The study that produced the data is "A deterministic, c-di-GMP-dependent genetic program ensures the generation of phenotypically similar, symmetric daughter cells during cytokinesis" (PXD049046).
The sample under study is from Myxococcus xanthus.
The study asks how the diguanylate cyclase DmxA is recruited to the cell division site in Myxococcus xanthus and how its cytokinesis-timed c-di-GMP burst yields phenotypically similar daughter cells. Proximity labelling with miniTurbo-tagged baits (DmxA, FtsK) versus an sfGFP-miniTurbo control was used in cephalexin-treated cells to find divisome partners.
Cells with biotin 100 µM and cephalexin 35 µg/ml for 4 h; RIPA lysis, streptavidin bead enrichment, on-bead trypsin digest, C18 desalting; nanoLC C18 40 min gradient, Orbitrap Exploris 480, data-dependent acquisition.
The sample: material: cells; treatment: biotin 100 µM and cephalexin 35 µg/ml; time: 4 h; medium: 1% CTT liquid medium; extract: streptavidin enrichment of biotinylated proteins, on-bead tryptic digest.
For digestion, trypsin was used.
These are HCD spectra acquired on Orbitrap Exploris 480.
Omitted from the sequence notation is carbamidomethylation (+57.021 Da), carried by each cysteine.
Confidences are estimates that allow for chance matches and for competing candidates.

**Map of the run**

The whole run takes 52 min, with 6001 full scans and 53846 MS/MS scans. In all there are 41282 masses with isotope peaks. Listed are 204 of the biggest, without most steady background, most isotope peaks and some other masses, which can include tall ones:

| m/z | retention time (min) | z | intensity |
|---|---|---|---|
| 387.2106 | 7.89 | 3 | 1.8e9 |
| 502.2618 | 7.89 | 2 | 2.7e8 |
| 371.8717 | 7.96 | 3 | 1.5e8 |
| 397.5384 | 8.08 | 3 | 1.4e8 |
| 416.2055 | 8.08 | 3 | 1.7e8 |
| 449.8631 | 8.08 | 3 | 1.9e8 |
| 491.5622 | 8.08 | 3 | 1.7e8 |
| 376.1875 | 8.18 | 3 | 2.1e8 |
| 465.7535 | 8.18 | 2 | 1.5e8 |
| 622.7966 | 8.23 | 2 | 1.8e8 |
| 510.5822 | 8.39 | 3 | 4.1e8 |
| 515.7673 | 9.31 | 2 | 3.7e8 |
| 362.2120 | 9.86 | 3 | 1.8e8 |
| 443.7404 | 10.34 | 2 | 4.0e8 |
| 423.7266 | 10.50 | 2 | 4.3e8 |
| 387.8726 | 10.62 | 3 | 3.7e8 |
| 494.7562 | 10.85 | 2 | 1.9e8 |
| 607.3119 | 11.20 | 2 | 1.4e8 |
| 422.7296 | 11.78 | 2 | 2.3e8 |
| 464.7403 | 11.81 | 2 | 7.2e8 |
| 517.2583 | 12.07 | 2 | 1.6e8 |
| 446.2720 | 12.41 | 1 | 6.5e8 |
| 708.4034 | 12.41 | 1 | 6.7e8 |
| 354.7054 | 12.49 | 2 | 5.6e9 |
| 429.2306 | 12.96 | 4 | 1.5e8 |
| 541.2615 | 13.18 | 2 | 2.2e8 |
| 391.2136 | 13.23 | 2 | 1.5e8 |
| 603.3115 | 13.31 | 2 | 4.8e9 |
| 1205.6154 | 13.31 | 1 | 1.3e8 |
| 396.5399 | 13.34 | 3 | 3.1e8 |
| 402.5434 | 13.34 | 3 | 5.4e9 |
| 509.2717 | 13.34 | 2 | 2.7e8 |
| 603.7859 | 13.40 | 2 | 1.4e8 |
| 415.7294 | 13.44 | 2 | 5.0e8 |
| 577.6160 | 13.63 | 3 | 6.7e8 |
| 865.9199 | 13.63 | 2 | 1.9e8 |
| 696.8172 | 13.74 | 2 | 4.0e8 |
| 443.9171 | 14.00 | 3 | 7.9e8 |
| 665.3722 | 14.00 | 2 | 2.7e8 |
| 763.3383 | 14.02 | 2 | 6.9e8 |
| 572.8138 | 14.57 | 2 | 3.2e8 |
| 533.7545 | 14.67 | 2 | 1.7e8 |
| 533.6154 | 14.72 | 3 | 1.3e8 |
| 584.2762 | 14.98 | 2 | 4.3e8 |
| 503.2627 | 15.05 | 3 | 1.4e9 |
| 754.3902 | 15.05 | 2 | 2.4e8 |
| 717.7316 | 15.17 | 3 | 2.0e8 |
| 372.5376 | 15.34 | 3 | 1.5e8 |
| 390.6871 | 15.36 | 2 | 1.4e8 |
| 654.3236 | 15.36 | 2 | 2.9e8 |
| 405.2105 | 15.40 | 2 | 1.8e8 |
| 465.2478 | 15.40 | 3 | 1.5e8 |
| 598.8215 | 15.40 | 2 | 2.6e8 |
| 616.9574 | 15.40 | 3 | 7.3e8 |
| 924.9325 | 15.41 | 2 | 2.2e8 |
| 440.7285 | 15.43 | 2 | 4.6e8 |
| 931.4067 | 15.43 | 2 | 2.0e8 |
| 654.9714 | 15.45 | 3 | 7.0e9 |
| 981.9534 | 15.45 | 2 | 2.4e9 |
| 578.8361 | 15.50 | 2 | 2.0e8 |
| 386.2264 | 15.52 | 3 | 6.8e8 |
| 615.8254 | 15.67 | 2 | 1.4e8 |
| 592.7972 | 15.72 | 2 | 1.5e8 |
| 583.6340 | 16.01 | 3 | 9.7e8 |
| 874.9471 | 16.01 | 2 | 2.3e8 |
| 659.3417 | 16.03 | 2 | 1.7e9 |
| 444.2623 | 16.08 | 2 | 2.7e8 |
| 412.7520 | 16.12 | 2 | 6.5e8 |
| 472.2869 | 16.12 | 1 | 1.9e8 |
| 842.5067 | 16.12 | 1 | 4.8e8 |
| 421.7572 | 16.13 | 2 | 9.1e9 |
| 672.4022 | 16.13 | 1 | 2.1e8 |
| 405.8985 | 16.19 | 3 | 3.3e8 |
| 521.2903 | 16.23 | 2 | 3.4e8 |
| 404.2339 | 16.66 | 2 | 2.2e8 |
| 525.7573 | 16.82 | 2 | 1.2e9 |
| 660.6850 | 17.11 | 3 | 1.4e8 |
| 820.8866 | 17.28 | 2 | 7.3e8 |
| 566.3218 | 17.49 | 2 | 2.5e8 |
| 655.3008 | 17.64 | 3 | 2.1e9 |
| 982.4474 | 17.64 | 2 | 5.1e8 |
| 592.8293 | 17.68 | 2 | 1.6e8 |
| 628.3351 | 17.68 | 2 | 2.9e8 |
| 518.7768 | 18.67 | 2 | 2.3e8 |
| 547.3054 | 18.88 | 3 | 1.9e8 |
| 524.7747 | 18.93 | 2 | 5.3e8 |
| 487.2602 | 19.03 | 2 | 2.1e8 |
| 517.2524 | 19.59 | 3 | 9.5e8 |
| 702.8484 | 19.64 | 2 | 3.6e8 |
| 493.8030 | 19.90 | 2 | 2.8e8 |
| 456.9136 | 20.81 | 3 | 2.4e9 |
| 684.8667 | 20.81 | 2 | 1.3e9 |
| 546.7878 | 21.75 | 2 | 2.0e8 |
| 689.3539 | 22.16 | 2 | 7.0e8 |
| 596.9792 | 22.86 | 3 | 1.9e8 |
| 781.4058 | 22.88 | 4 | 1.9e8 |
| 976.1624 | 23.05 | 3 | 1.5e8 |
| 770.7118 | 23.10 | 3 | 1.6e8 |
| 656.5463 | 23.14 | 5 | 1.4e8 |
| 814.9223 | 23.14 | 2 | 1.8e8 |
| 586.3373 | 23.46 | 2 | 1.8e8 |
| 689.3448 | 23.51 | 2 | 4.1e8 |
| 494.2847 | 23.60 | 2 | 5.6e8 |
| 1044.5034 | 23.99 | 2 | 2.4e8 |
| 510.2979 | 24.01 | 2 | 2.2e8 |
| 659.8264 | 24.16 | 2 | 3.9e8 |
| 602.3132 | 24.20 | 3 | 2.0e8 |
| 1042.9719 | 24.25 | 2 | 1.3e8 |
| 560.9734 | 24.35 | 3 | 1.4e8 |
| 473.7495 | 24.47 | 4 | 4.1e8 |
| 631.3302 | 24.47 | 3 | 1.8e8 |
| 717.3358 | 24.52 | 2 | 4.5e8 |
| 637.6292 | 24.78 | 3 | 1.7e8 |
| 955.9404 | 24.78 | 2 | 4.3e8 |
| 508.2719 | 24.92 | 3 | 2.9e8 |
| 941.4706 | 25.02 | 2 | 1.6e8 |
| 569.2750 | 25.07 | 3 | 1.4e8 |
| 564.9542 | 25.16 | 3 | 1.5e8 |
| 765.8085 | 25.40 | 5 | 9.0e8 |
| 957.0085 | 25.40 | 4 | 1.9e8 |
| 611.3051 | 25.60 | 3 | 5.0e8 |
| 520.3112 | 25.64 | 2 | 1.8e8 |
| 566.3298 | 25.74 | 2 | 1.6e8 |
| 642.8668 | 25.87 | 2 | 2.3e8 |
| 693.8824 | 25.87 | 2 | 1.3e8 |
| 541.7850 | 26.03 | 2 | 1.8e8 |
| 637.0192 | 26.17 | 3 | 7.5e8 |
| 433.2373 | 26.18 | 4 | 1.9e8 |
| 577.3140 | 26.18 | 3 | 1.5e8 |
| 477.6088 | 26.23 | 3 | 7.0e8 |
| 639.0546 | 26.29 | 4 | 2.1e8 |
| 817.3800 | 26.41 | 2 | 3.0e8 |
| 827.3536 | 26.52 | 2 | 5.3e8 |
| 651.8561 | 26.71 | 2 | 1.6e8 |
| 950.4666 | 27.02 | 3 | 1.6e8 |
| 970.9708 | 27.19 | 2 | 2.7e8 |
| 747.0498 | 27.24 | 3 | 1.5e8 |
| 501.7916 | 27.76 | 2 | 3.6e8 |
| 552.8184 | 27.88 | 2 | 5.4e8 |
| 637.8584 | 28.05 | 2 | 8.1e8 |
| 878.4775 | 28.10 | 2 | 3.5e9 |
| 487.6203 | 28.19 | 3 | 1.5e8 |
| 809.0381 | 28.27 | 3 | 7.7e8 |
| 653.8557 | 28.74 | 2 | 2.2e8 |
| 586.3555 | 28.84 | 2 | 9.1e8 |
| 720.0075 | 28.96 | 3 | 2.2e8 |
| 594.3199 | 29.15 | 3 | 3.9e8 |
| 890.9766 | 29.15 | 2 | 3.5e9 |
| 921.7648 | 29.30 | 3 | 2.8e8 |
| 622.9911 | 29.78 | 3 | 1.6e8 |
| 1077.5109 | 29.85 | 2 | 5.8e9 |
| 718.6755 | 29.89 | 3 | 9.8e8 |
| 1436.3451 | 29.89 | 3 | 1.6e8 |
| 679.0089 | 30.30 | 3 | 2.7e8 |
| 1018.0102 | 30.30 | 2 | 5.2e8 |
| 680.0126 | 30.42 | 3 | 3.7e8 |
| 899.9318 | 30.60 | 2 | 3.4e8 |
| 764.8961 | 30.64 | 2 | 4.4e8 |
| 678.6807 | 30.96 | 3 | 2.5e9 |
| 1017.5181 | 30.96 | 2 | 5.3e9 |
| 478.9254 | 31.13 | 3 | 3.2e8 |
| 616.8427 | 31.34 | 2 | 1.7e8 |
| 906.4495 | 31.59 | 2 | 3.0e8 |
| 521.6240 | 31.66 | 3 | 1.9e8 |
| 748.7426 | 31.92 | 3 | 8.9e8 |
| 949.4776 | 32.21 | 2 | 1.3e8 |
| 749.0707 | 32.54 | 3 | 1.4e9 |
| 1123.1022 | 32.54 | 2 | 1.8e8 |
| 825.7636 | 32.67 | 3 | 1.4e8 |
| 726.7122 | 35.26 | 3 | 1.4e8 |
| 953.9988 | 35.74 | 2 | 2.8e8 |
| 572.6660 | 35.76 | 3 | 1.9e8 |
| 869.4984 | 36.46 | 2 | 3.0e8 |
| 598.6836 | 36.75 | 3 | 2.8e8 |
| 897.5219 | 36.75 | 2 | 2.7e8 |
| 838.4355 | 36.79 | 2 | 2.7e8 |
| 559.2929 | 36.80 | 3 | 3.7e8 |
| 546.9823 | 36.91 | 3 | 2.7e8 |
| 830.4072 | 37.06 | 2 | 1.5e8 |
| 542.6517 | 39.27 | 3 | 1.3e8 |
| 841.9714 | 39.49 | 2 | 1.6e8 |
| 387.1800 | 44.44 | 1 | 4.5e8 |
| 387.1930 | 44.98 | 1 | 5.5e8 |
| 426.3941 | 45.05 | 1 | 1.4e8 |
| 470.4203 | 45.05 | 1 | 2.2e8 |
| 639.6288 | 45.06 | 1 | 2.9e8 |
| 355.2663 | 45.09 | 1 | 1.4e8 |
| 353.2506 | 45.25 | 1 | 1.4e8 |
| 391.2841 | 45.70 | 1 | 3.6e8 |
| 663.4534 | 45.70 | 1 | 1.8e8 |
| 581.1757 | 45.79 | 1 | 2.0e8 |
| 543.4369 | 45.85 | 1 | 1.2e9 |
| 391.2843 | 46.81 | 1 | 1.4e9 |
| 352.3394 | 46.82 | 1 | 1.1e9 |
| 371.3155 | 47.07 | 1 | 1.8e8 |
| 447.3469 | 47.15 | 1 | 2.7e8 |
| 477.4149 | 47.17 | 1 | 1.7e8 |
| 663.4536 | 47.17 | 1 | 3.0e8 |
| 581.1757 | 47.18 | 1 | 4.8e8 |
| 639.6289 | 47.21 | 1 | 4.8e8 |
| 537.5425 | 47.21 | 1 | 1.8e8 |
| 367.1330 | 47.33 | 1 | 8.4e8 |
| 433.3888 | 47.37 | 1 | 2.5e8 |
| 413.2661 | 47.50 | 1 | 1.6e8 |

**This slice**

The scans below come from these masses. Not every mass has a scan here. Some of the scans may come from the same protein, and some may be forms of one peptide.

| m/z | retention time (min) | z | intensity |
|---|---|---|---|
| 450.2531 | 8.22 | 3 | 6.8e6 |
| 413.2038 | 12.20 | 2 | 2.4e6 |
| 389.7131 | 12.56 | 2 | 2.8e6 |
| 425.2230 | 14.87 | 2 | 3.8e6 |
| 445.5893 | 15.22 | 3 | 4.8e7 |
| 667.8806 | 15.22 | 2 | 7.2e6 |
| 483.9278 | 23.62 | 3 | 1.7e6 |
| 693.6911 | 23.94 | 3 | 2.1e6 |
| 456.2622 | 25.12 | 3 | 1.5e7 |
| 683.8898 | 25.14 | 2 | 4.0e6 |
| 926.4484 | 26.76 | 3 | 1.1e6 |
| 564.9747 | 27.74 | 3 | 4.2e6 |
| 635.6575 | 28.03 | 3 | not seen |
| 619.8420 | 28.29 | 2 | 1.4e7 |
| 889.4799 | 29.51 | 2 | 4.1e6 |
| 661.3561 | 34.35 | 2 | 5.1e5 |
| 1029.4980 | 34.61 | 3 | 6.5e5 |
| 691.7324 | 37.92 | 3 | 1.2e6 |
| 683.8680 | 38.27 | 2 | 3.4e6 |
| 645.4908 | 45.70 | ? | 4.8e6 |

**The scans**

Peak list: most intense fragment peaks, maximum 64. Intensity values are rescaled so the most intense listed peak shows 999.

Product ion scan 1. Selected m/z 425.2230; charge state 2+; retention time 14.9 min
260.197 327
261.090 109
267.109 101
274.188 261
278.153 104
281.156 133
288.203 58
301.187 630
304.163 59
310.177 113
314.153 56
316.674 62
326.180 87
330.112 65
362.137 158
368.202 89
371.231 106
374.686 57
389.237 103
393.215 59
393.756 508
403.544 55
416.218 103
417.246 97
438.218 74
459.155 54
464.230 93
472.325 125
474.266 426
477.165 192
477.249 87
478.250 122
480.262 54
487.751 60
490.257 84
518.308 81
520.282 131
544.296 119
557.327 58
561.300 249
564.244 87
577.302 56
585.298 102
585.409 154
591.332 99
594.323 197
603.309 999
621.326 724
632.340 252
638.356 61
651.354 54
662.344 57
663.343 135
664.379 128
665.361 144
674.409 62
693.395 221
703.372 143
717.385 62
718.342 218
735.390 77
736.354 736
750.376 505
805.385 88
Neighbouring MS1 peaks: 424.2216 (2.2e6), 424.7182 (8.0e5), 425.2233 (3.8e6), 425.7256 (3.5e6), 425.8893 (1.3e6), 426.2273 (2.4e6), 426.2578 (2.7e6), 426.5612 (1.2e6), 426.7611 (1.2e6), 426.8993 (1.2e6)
Top hit: LDTMEIK
Chance of being right: 95%
From: Large ribosomal subunit protein uL1 (rplA, Q1D7U6)
Fragment matches: 260.20 [y2], 362.14 [int. TME], 371.23 [y3-H2O], 389.24 [y3], 416.22 [precursor-H2O(2+)], 477.17 [int. DTME], 520.28 [y4], 621.33 [y5], 718.34 [y6-H2O], 736.35 [y6]

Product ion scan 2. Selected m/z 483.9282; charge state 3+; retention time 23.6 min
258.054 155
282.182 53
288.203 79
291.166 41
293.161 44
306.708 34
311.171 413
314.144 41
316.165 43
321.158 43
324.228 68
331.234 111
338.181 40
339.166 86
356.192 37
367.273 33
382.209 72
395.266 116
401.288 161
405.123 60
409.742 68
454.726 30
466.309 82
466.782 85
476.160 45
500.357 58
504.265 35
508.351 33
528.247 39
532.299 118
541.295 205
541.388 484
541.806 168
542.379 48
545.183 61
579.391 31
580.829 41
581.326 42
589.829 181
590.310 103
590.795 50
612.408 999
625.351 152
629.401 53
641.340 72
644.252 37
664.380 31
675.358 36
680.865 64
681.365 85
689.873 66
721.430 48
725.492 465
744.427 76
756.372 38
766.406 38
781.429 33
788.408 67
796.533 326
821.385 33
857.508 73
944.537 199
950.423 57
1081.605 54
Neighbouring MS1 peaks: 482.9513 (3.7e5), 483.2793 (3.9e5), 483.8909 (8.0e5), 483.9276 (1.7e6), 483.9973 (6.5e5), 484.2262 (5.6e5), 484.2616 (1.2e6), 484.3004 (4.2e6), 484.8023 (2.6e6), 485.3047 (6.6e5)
Top hit: AEAPHSLDEVLLR
Chance of being right: 99%
From: Glyoxalase (BHS09_30630, A0A4Y6APG3)
Fragment matches: 288.20 [y2], 338.18 [int. HSL], 401.29 [y3], 500.36 [y4], 532.30 [y9-H2O(2+)], 580.83 [y10-H2O(2+)], 581.33 [y10-NH3(2+)], 589.83 [y10(2+)], 625.35 [y11(2+)], 629.40 [y5], 680.87 [y12-H2O(2+)], 681.37 [y12-NH3(2+)], 689.87 [y12(2+)], 744.43 [y6], 821.39 [b8], 857.51 [y7], 944.54 [y8], 950.42 [b9], 1081.61 [y9]
Probable second peptide in the scan: GNALAPLLAK [z=2] - 331.23 [y3], 356.19 [b4], 612.41 [y6], 725.49 [y7], 796.53 [y8]

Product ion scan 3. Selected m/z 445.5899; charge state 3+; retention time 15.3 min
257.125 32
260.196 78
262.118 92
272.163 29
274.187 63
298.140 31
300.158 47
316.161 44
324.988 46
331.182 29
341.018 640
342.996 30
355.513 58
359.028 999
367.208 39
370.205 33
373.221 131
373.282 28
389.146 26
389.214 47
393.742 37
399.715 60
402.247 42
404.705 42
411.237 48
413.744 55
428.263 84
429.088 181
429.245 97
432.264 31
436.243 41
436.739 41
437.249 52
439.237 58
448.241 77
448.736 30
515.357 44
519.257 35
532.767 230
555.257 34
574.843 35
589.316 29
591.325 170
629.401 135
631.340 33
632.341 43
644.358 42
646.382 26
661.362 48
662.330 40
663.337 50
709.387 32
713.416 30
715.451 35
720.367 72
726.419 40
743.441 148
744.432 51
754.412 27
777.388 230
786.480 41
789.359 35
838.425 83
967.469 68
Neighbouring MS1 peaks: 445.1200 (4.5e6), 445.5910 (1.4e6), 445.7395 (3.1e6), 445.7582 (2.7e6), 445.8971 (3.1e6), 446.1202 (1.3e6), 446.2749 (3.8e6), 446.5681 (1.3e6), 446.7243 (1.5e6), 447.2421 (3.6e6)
Top hit: GAVVLPHGTGATVR
Chance of being right: 90%
From: Large ribosomal subunit protein uL1 (rplA, Q1D7U6)
Fragment matches: 274.19 [y2], 331.18 [y7(2+)], 399.72 [y8(2+)], 428.26 [y4-H2O], 429.25 [y4-NH3], 436.24 [b10-H2O(2+)], 439.24 [y9-H2O(2+)], 448.24 [y9(2+)], 661.36 [y7]

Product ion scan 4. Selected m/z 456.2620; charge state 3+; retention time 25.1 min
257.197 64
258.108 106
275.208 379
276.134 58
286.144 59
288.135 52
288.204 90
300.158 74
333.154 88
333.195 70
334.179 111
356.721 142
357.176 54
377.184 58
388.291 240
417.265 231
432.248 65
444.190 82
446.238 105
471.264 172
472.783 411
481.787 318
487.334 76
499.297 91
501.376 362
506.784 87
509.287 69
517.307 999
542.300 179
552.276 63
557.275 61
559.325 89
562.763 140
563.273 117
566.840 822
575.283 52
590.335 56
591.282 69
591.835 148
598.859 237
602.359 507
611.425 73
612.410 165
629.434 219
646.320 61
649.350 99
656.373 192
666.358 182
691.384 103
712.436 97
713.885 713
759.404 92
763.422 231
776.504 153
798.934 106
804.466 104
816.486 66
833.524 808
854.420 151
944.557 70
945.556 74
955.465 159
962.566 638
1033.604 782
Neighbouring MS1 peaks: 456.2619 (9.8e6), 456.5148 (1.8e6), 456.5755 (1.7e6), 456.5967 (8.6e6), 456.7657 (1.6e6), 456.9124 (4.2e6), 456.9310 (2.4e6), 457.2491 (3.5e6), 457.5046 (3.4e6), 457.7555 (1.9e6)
Top hit: YAVAEGFQLLKK
Chance of being right: 99%
From: Large ribosomal subunit protein uL1 (rplA, Q1D7U6)
Fragment matches: 257.20 [y2-H2O], 258.11 [int. AEG], 275.21 [y2], 276.13 [int. FQ], 300.16 [int. VAE], 333.15 [int. GFQ], 334.18 [b3], 357.18 [int. VAEG], 388.29 [y3], 417.27 [y7(2+)], 446.24 [int. GFQL], 472.78 [y8-H2O(2+)], 481.79 [y8(2+)], 501.38 [y4], 517.31 [y9(2+)], 566.84 [y10(2+)], 591.28 [b6], 602.36 [y11(2+)], 612.41 [y5-NH3], 629.43 [y5], 776.50 [y6], 833.52 [y7], 944.56 [y8-H2O], 945.56 [y8-H2O+i], 962.57 [y8], 1033.60 [y9]

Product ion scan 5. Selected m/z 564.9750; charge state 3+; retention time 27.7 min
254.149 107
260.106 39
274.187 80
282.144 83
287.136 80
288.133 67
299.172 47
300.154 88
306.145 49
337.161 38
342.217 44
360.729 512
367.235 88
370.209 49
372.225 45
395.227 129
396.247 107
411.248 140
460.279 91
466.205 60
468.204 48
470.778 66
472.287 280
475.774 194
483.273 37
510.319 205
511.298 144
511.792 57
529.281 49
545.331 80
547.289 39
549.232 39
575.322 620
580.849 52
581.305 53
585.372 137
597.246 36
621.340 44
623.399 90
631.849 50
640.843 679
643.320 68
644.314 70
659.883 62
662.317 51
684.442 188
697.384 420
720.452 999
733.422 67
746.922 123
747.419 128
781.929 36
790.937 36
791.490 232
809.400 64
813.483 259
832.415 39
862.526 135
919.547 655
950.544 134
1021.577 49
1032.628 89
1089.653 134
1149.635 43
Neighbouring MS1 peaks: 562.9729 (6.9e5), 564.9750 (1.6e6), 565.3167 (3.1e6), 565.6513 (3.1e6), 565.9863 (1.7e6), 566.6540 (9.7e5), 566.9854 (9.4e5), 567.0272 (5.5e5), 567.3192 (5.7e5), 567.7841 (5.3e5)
Top hit: EAVLMGAAHEVLPLSR
Chance of being right: 99%
From: Protein-glutamate methylesterase FrzG (frzG, P31758)
Fragment matches: 260.11 [int. MGA], 282.14 [b3-H2O], 300.15 [b3], 337.16 [int. GAAH], 395.23 [b4-H2O], 472.29 [y4], 475.77 [y8(2+)], 511.30 [y9(2+)], 575.32 [y11(2+)], 585.37 [y5], 640.84 [y12(2+)], 684.44 [y6], 697.38 [y13(2+)], 746.92 [y14(2+)], 747.42 [y14(2+)+i], 813.48 [y7], 950.54 [y8], 1021.58 [y9], 1149.64 [y11]

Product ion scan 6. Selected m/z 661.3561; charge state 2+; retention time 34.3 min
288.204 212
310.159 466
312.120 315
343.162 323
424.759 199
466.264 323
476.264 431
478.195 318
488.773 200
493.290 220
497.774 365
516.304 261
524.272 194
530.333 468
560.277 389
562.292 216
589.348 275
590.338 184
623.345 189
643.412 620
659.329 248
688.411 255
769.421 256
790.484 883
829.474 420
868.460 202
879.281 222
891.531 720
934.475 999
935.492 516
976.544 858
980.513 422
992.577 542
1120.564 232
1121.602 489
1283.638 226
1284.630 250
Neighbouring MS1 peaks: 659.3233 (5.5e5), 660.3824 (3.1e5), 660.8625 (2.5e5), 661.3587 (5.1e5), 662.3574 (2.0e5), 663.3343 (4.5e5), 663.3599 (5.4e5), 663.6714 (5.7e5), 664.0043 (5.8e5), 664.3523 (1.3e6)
Top hit: EAETTFLELLR
Chance of being right: 99%
From: Radical SAM domain protein (MXAN_4603, Q1D3K2)
Fragment matches: 288.20 [y2], 312.12 [b3-H2O], 530.33 [y4], 643.41 [y5], 790.48 [y6], 891.53 [y7], 992.58 [y8]

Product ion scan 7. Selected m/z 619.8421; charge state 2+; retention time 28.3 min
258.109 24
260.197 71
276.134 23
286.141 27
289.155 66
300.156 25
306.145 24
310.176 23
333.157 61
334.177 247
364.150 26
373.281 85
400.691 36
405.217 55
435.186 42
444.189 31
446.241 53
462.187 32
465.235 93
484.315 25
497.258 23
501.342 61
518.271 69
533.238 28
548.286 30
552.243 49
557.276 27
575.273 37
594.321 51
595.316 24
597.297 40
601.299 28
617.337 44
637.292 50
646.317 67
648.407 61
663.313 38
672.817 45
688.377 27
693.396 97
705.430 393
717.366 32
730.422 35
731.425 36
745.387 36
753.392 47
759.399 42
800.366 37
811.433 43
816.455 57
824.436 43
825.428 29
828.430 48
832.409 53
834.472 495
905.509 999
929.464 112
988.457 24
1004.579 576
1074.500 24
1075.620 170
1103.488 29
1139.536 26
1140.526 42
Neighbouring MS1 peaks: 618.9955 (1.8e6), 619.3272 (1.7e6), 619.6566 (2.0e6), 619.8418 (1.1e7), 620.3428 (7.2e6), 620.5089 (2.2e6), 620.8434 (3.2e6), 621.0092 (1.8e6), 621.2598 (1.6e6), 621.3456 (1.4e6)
Compared with scan 4, the neutral mass is about 128.09 Da lighter. Recurring here: scan 4's b3. Moved by the same mass: scan 4's y3 to 260.20 (y2 here), y4 to 373.28 (y3 here), y5 to 501.34 (y4 here), y6 to 648.41 (y5 here), y7 to 705.43 (y6 here).
Top hit: YAVAEGFQLLK
Chance of being right: 99%
From: Large ribosomal subunit protein uL1 (rplA, Q1D7U6)
Fragment matches: 258.11 [int. AEG], 260.20 [y2], 276.13 [int. FQ], 300.16 [int. VAE], 333.16 [int. GFQ], 334.18 [b3], 373.28 [y3], 405.22 [b4], 446.24 [int. GFQL], 484.32 [y4-NH3], 501.34 [y4], 648.41 [y5], 705.43 [y6], 816.46 [y7-H2O], 834.47 [y7], 905.51 [y8], 1004.58 [y9], 1075.62 [y10]

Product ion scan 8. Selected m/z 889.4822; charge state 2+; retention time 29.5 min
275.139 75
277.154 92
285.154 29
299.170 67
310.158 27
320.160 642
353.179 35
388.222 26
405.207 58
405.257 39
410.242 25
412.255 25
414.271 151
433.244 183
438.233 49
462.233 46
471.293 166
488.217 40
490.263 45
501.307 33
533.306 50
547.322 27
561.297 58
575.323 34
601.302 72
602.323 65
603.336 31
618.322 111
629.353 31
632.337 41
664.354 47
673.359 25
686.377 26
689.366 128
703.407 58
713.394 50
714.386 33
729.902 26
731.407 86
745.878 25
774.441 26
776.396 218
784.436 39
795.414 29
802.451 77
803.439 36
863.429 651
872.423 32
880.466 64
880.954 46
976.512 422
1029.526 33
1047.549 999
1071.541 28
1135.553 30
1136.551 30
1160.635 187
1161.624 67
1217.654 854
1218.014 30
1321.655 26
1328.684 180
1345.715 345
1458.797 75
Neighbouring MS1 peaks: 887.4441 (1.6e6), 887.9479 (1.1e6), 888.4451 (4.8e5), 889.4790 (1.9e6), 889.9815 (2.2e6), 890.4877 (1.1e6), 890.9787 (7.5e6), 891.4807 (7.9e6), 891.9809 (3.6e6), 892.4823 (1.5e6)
Top hit: GVYLQGIAISSSMGPGIK
Chance of being right: 99%
From: Large ribosomal subunit protein uL1 (rplA, Q1D7U6)
Fragment matches: 277.15 [int. YL], 299.17 [int. LQG], 320.16 [b3], 412.26 [int. LQGI], 414.27 [y4], 433.24 [b4], 462.23 [int. YLQG], 471.29 [y5], 533.31 [a5], 561.30 [b5], 601.30 [b6-NH3], 618.32 [b6], 664.35 [y14-H2O(2+)], 673.36 [y14(2+)], 689.37 [y7], 713.39 [b7-H2O], 714.39 [b7-NH3], 729.90 [y15(2+)], 731.41 [b7], 776.40 [y8], 784.44 [b8-H2O], 802.45 [b8], 863.43 [y9], 880.47 [precursor-H2O(2+)], 976.51 [y10], 1047.55 [y11], 1160.64 [y12], 1217.65 [y13], 1328.68 [y14-NH3], 1345.72 [y14], 1458.80 [y15]

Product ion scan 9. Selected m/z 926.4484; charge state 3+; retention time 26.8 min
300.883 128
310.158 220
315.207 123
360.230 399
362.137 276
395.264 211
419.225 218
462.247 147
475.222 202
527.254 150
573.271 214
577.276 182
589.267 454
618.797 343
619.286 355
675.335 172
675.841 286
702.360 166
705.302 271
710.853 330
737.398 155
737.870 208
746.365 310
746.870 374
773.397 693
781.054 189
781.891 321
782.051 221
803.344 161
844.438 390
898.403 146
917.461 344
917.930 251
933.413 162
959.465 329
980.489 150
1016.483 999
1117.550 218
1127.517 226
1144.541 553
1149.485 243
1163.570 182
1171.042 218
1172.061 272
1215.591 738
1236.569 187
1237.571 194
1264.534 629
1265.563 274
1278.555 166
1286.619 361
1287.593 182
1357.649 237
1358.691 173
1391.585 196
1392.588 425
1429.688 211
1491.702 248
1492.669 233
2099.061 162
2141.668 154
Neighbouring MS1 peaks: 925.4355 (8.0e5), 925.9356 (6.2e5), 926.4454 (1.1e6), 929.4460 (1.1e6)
Top hit: LHFEPAGNNAQGLAAAAQGDAPVDMVGR
Chance of being right: 90%
From: Lipoprotein (MXAN_6978, Q1CWY1)
Fragment matches: 462.25 [y4], 527.25 [b4], 577.28 [y5], 618.80 [b12(2+)], 675.34 [b13(2+)], 710.85 [b14(2+)], 737.87 [b15-NH3(2+)], 746.37 [b15(2+)], 746.87 [b15(2+)+i], 773.40 [y7], 781.89 [b16(2+)], 844.44 [y8], 959.47 [y9], 1016.48 [y10], 1117.55 [y24-NH3(2+)], 1127.52 [y11-NH3], 1144.54 [y11], 1215.59 [y12], 1236.57 [b12], 1237.57 [b12+i], 1286.62 [y13], 1357.65 [y14]

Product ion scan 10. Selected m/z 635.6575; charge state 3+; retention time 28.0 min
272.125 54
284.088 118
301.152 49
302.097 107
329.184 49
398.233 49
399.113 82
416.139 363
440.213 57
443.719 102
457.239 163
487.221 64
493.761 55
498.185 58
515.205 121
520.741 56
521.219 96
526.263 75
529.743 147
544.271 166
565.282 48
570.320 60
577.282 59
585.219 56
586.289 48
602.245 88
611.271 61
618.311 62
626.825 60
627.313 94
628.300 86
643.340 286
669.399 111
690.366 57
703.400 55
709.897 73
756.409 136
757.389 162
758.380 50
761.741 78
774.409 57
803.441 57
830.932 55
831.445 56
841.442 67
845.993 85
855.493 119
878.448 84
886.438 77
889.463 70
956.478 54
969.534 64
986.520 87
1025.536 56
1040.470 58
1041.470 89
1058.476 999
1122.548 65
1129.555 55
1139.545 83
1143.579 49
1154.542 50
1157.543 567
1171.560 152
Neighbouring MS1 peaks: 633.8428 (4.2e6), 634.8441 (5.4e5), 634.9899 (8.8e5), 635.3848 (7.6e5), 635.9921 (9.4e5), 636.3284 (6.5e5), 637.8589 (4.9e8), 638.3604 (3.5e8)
Top hit: LMLFHNYPGETVDQLK
Chance of being right: 90%
From: Radical SAM domain protein (MXAN_4603, Q1D3K2)
Fragment matches: 493.76 [y9(2+)], 703.40 [y6], 830.93 [y14(2+)], 889.46 [y8], 986.52 [y9]

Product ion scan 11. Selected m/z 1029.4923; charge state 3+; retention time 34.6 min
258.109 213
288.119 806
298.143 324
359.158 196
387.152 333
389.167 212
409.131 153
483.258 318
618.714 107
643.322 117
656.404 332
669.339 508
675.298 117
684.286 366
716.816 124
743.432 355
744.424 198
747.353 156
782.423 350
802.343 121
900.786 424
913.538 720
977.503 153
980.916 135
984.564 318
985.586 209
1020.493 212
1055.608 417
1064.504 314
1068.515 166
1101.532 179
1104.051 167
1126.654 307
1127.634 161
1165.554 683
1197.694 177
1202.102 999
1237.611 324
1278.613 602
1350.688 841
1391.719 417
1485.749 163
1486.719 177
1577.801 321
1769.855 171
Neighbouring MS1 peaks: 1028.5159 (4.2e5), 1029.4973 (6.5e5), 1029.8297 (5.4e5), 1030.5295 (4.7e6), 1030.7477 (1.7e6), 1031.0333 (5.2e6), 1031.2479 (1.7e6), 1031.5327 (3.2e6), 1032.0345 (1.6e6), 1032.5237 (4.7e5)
Top hit: AEGEPEAPVAAAEDTAAADTAAAAGLSPADLLK plus a sodium ion in place of a proton (+21.982 Da), site not determined
Chance of being right: 40%
From: Transcriptional regulator (MXAN_5814, Q1D072), if the peptide is right
Fragment matches: 258.11 [b3], 288.12 [int. DTA], 298.14 [int. PEA], 359.16 [a4], 387.15 [b4], 656.40 [y6], 684.29 [b7], 743.43 [y7], 913.54 [y9], 984.56 [y10], 1055.61 [y11], 1068.52 [y23(2+)], 1104.05 [y24(2+)], 1126.65 [y12], 1197.69 [y13], 1202.10 [y26(2+)], 1237.61 [y27(2+)], 1350.69 [y29(2+)], 1577.80 [y17]

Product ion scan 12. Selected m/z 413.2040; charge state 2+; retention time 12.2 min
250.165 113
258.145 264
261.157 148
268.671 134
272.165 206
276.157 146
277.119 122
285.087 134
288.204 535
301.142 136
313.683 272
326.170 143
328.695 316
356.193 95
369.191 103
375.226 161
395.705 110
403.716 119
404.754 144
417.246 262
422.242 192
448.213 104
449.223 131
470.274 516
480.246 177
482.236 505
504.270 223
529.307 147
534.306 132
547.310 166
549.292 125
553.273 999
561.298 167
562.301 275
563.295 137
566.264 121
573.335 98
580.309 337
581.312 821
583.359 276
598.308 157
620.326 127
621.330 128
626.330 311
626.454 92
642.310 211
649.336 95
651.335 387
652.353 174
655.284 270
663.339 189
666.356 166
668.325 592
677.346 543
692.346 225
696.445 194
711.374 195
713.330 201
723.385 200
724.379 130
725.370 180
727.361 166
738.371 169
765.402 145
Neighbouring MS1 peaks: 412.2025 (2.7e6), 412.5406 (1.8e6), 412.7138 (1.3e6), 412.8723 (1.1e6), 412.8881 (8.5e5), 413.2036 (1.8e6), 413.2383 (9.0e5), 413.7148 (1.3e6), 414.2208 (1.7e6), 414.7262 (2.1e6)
Top hit: SSFEVEK
Chance of being right: 90%
From: Large ribosomal subunit protein uL1 (rplA, Q1D7U6)
Fragment matches: 258.15 [y2-H2O], 276.16 [y2], 326.17 [y5(2+)], 375.23 [y3], 504.27 [y4], 651.34 [y5], 738.37 [y6]

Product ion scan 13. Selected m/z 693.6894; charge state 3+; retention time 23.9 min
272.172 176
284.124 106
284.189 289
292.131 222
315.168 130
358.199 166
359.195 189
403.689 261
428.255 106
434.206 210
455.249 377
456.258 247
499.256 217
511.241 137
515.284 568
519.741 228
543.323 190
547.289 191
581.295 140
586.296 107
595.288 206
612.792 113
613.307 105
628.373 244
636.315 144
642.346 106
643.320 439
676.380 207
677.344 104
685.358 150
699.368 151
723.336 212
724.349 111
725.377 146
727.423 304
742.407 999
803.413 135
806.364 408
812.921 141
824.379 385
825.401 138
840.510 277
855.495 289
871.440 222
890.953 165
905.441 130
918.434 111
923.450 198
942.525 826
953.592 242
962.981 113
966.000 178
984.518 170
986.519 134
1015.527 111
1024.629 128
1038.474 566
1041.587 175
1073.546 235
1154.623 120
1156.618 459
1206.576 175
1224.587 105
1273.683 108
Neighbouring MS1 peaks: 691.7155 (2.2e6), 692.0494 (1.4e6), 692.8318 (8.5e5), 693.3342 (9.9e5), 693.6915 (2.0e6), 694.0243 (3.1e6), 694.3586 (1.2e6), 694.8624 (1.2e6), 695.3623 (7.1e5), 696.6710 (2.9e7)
Top hit: STKYDQTVDVSINLGVDPK
Chance of being right: 99%
From: Large ribosomal subunit protein uL1 (rplA, Q1D7U6)
Fragment matches: 315.17 [int. SIN], 359.20 [y3], 403.69 [b7-H2O(2+)], 428.26 [y8(2+)], 515.28 [y5], 519.74 [b9(2+)], 612.79 [b11(2+)], 628.37 [y6], 723.34 [b6], 725.38 [y7-NH3], 742.41 [y7], 806.36 [b7-H2O], 824.38 [b7], 855.50 [y8], 905.44 [b8-H2O], 923.45 [b8], 942.53 [y9], 1038.47 [b9], 1041.59 [y10], 1156.62 [y11], 1206.58 [b11-H2O], 1224.59 [b11]

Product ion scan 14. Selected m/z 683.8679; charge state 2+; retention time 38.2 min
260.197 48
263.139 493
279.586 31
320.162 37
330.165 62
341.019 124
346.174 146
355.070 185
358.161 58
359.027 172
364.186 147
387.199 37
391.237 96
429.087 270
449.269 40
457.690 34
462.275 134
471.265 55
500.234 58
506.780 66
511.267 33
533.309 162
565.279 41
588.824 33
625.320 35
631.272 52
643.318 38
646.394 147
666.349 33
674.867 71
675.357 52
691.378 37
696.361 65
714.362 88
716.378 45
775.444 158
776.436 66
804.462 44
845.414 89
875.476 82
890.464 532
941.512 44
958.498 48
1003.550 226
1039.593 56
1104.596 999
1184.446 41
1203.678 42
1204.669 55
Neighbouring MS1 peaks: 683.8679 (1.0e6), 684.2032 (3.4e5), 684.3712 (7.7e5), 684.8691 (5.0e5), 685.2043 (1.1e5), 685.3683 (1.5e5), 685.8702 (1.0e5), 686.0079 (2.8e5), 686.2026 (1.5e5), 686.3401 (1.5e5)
Top hit: YVTLDEIAAMIK
Chance of being right: 99%
From: Transcriptional regulator (MXAN_5814, Q1D072)
Fragment matches: 260.20 [y2], 263.14 [b2], 330.17 [int. TLD], 346.17 [b3-H2O], 358.16 [int. LDE], 364.19 [b3], 391.24 [y3], 462.28 [y4], 533.31 [y5], 646.39 [y6], 674.87 [precursor-H2O(2+)], 675.36 [precursor-NH3(2+)], 775.44 [y7], 890.46 [y8], 1003.55 [y9], 1104.60 [y10]

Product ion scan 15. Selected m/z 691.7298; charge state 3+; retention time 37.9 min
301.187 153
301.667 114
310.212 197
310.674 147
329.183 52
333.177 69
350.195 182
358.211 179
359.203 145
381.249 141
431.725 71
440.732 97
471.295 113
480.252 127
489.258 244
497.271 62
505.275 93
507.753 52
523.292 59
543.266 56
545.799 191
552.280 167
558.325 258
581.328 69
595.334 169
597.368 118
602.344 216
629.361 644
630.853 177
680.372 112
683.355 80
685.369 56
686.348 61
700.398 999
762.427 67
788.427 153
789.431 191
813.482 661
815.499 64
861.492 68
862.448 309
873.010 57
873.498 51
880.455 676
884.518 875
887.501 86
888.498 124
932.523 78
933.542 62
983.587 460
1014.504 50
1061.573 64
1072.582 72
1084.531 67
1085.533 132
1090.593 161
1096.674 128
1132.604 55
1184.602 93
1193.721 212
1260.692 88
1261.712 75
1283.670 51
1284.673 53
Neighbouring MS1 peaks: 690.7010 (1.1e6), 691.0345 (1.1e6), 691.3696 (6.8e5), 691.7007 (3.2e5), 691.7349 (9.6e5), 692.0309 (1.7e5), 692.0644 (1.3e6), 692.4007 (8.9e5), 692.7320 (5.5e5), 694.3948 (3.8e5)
Top hit: EAKPPPPYPLVAIAASLGGPK
Chance of being right: 99%
From: Protein-glutamate methylesterase FrzG (frzG, P31758)
Fragment matches: 301.19 [y3], 301.67 [b6-H2O(2+)], 310.21 [int. PLV], 310.67 [b6(2+)], 329.18 [b3], 350.20 [b7-H2O(2+)], 358.21 [y4], 359.20 [b7(2+)], 381.25 [int. PLVA], 431.73 [b8-H2O(2+)], 440.73 [b8(2+)], 471.30 [y5], 480.25 [b9-H2O(2+)], 489.26 [b9(2+)], 505.28 [b5-H2O], 523.29 [b5], 545.80 [b10(2+)], 552.28 [int. PPPPY], 558.33 [y6], 595.33 [b11(2+)], 597.37 [y13(2+)], 629.36 [y7], 630.85 [b12(2+)], 700.40 [y8], 813.48 [y9], 862.45 [b8-H2O], 873.01 [y18(2+)], 880.46 [b8], 884.52 [y10], 983.59 [y11], 1072.58 [b10-H2O], 1090.59 [b10], 1096.67 [y12], 1193.72 [y13], 1260.69 [b12]
Probable second peptide in the scan: KDLQQAVDDAVVWGVLDAK [z=3] - 333.18 [y3], 788.43 [y7], 887.50 [y8], 1084.53 [b10]

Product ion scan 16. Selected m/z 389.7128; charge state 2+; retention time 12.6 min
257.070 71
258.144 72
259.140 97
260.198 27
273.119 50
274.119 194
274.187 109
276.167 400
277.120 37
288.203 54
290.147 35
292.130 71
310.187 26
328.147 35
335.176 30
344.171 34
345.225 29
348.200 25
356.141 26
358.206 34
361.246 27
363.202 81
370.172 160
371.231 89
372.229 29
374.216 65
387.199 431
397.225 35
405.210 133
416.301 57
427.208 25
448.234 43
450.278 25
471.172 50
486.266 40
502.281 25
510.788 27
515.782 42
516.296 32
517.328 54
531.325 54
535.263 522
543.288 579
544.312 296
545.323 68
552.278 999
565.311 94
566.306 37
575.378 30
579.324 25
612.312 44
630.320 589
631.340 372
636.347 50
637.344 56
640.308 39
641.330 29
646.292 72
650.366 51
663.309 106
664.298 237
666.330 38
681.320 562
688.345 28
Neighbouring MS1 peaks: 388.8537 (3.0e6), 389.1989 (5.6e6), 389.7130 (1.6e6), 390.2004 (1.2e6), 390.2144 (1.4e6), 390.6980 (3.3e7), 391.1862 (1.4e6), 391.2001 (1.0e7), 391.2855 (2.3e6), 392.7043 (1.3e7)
Top hit: FSGLAQR
Chance of being right: 90%
From: NADH-quinone oxidoreductase subunit N (nuoN, Q1DDD3)
Fragment matches: 274.12 [b3-H2O], 292.13 [b3], 374.22 [y3], 387.20 [b4-H2O], 405.21 [b4], 544.31 [y5], 631.34 [y6]

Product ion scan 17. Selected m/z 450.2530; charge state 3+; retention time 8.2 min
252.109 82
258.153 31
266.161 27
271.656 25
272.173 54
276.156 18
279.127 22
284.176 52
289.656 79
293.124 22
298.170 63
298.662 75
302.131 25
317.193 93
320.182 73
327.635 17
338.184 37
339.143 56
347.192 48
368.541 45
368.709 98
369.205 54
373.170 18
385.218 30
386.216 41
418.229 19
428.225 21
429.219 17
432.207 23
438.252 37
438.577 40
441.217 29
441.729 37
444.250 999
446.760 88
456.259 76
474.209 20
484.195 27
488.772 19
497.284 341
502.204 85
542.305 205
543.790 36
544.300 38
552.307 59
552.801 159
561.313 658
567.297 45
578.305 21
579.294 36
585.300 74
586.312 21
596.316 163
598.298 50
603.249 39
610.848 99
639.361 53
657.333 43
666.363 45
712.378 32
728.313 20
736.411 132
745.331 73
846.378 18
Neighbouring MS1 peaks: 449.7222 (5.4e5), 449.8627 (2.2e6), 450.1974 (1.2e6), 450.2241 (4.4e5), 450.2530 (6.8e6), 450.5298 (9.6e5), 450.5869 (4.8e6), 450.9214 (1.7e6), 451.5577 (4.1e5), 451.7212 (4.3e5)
Top hit: QVQTRPPPQAAR
Chance of being right: 99%
From: Protein-glutamate methylesterase FrzG (frzG, P31758)
Fragment matches: 271.66 [y5(2+)], 298.17 [b5-H2O(2+)], 298.66 [b5-NH3(2+)], 317.19 [y3], 320.18 [y6(2+)], 338.18 [b3-H2O], 347.19 [b6-NH3(2+)], 368.71 [y7(2+)], 386.22 [int. QTR], 428.23 [y4-NH3], 444.25 [precursor-H2O(3+)], 446.76 [y8(2+)], 488.77 [y9-NH3(2+)], 497.28 [y9(2+)], 542.31 [y5], 543.79 [b10-NH3(2+)], 552.31 [b10(2+)], 552.80 [y10-NH3(2+)], 561.31 [y10(2+)], 596.32 [b5-NH3], 610.85 [y11(2+)], 639.36 [y6], 736.41 [y7]
Probable second peptide in the scan: HNSYTCEATHK [z=3] - 252.11 [b2], 339.14 [b3], 385.22 [y3], 456.26 [y4], 502.20 [b4], 585.30 [y5], 603.25 [b5], 745.33 [y6], 846.38 [y7]

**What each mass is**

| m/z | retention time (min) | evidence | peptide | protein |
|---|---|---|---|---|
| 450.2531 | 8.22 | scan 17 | QVQTRPPPQAAR | frzG |
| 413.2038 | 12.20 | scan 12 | SSFEVEK | rplA |
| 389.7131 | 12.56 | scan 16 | FSGLAQR | nuoN |
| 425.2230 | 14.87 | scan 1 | LDTMEIK | rplA |
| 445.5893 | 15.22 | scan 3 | GAVVLPHGTGATVR | rplA |
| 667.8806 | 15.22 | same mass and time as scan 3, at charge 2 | GAVVLPHGTGATVR | rplA |
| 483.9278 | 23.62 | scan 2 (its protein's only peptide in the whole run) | AEAPHSLDEVLLR | Glyoxalase (A0A4Y6APG3) (rests on one peptide) |
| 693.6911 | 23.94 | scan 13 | STKYDQTVDVSINLGVDPK | rplA |
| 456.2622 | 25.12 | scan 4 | YAVAEGFQLLKK | rplA |
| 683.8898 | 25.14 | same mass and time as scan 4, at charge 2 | YAVAEGFQLLKK | rplA |
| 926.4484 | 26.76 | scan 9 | LHFEPAGNNAQGLAAAAQGDAPVDMVGR | Lipoprotein (Q1CWY1) |
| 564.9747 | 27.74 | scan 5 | EAVLMGAAHEVLPLSR | frzG |
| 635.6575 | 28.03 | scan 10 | LMLFHNYPGETVDQLK | Radical SAM domain protein (Q1D3K2) |
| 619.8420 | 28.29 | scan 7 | YAVAEGFQLLK | rplA |
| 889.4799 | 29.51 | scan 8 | GVYLQGIAISSSMGPGIK | rplA |
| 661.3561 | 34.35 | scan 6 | EAETTFLELLR | Radical SAM domain protein (Q1D3K2) |
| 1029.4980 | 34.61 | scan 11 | AEGEPEAPVAAAEDTAAADTAAAAGLSPADLLK + a sodium ion in place of a proton (+21.982 Da) (site open) (only a guess) | Transcriptional regulator (Q1D072), if the peptide is right |
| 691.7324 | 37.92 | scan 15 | EAKPPPPYPLVAIAASLGGPK | frzG |
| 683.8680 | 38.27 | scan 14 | YVTLDEIAAMIK | Transcriptional regulator (Q1D072) |
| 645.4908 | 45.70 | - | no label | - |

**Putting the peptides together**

- Scans 1, 3, 4, 7, 8, 12 and 13: 7 peptides of Large ribosomal subunit protein uL1 (rplA, Q1D7U6). These scans cover residues 21-32, 38-56, 64-77, 181-187 and 209-233 of its 237 residues.
- Scans 5, 15 and 17: 3 peptides of Protein-glutamate methylesterase FrzG (frzG, P31758). These scans cover residues 129-161 and 307-322 of its 334 residues.
- Scans 6 and 10: 2 peptides of Radical SAM domain protein (MXAN_4603, Q1D3K2). These scans cover residues 250-260 and 454-469 of its 588 residues.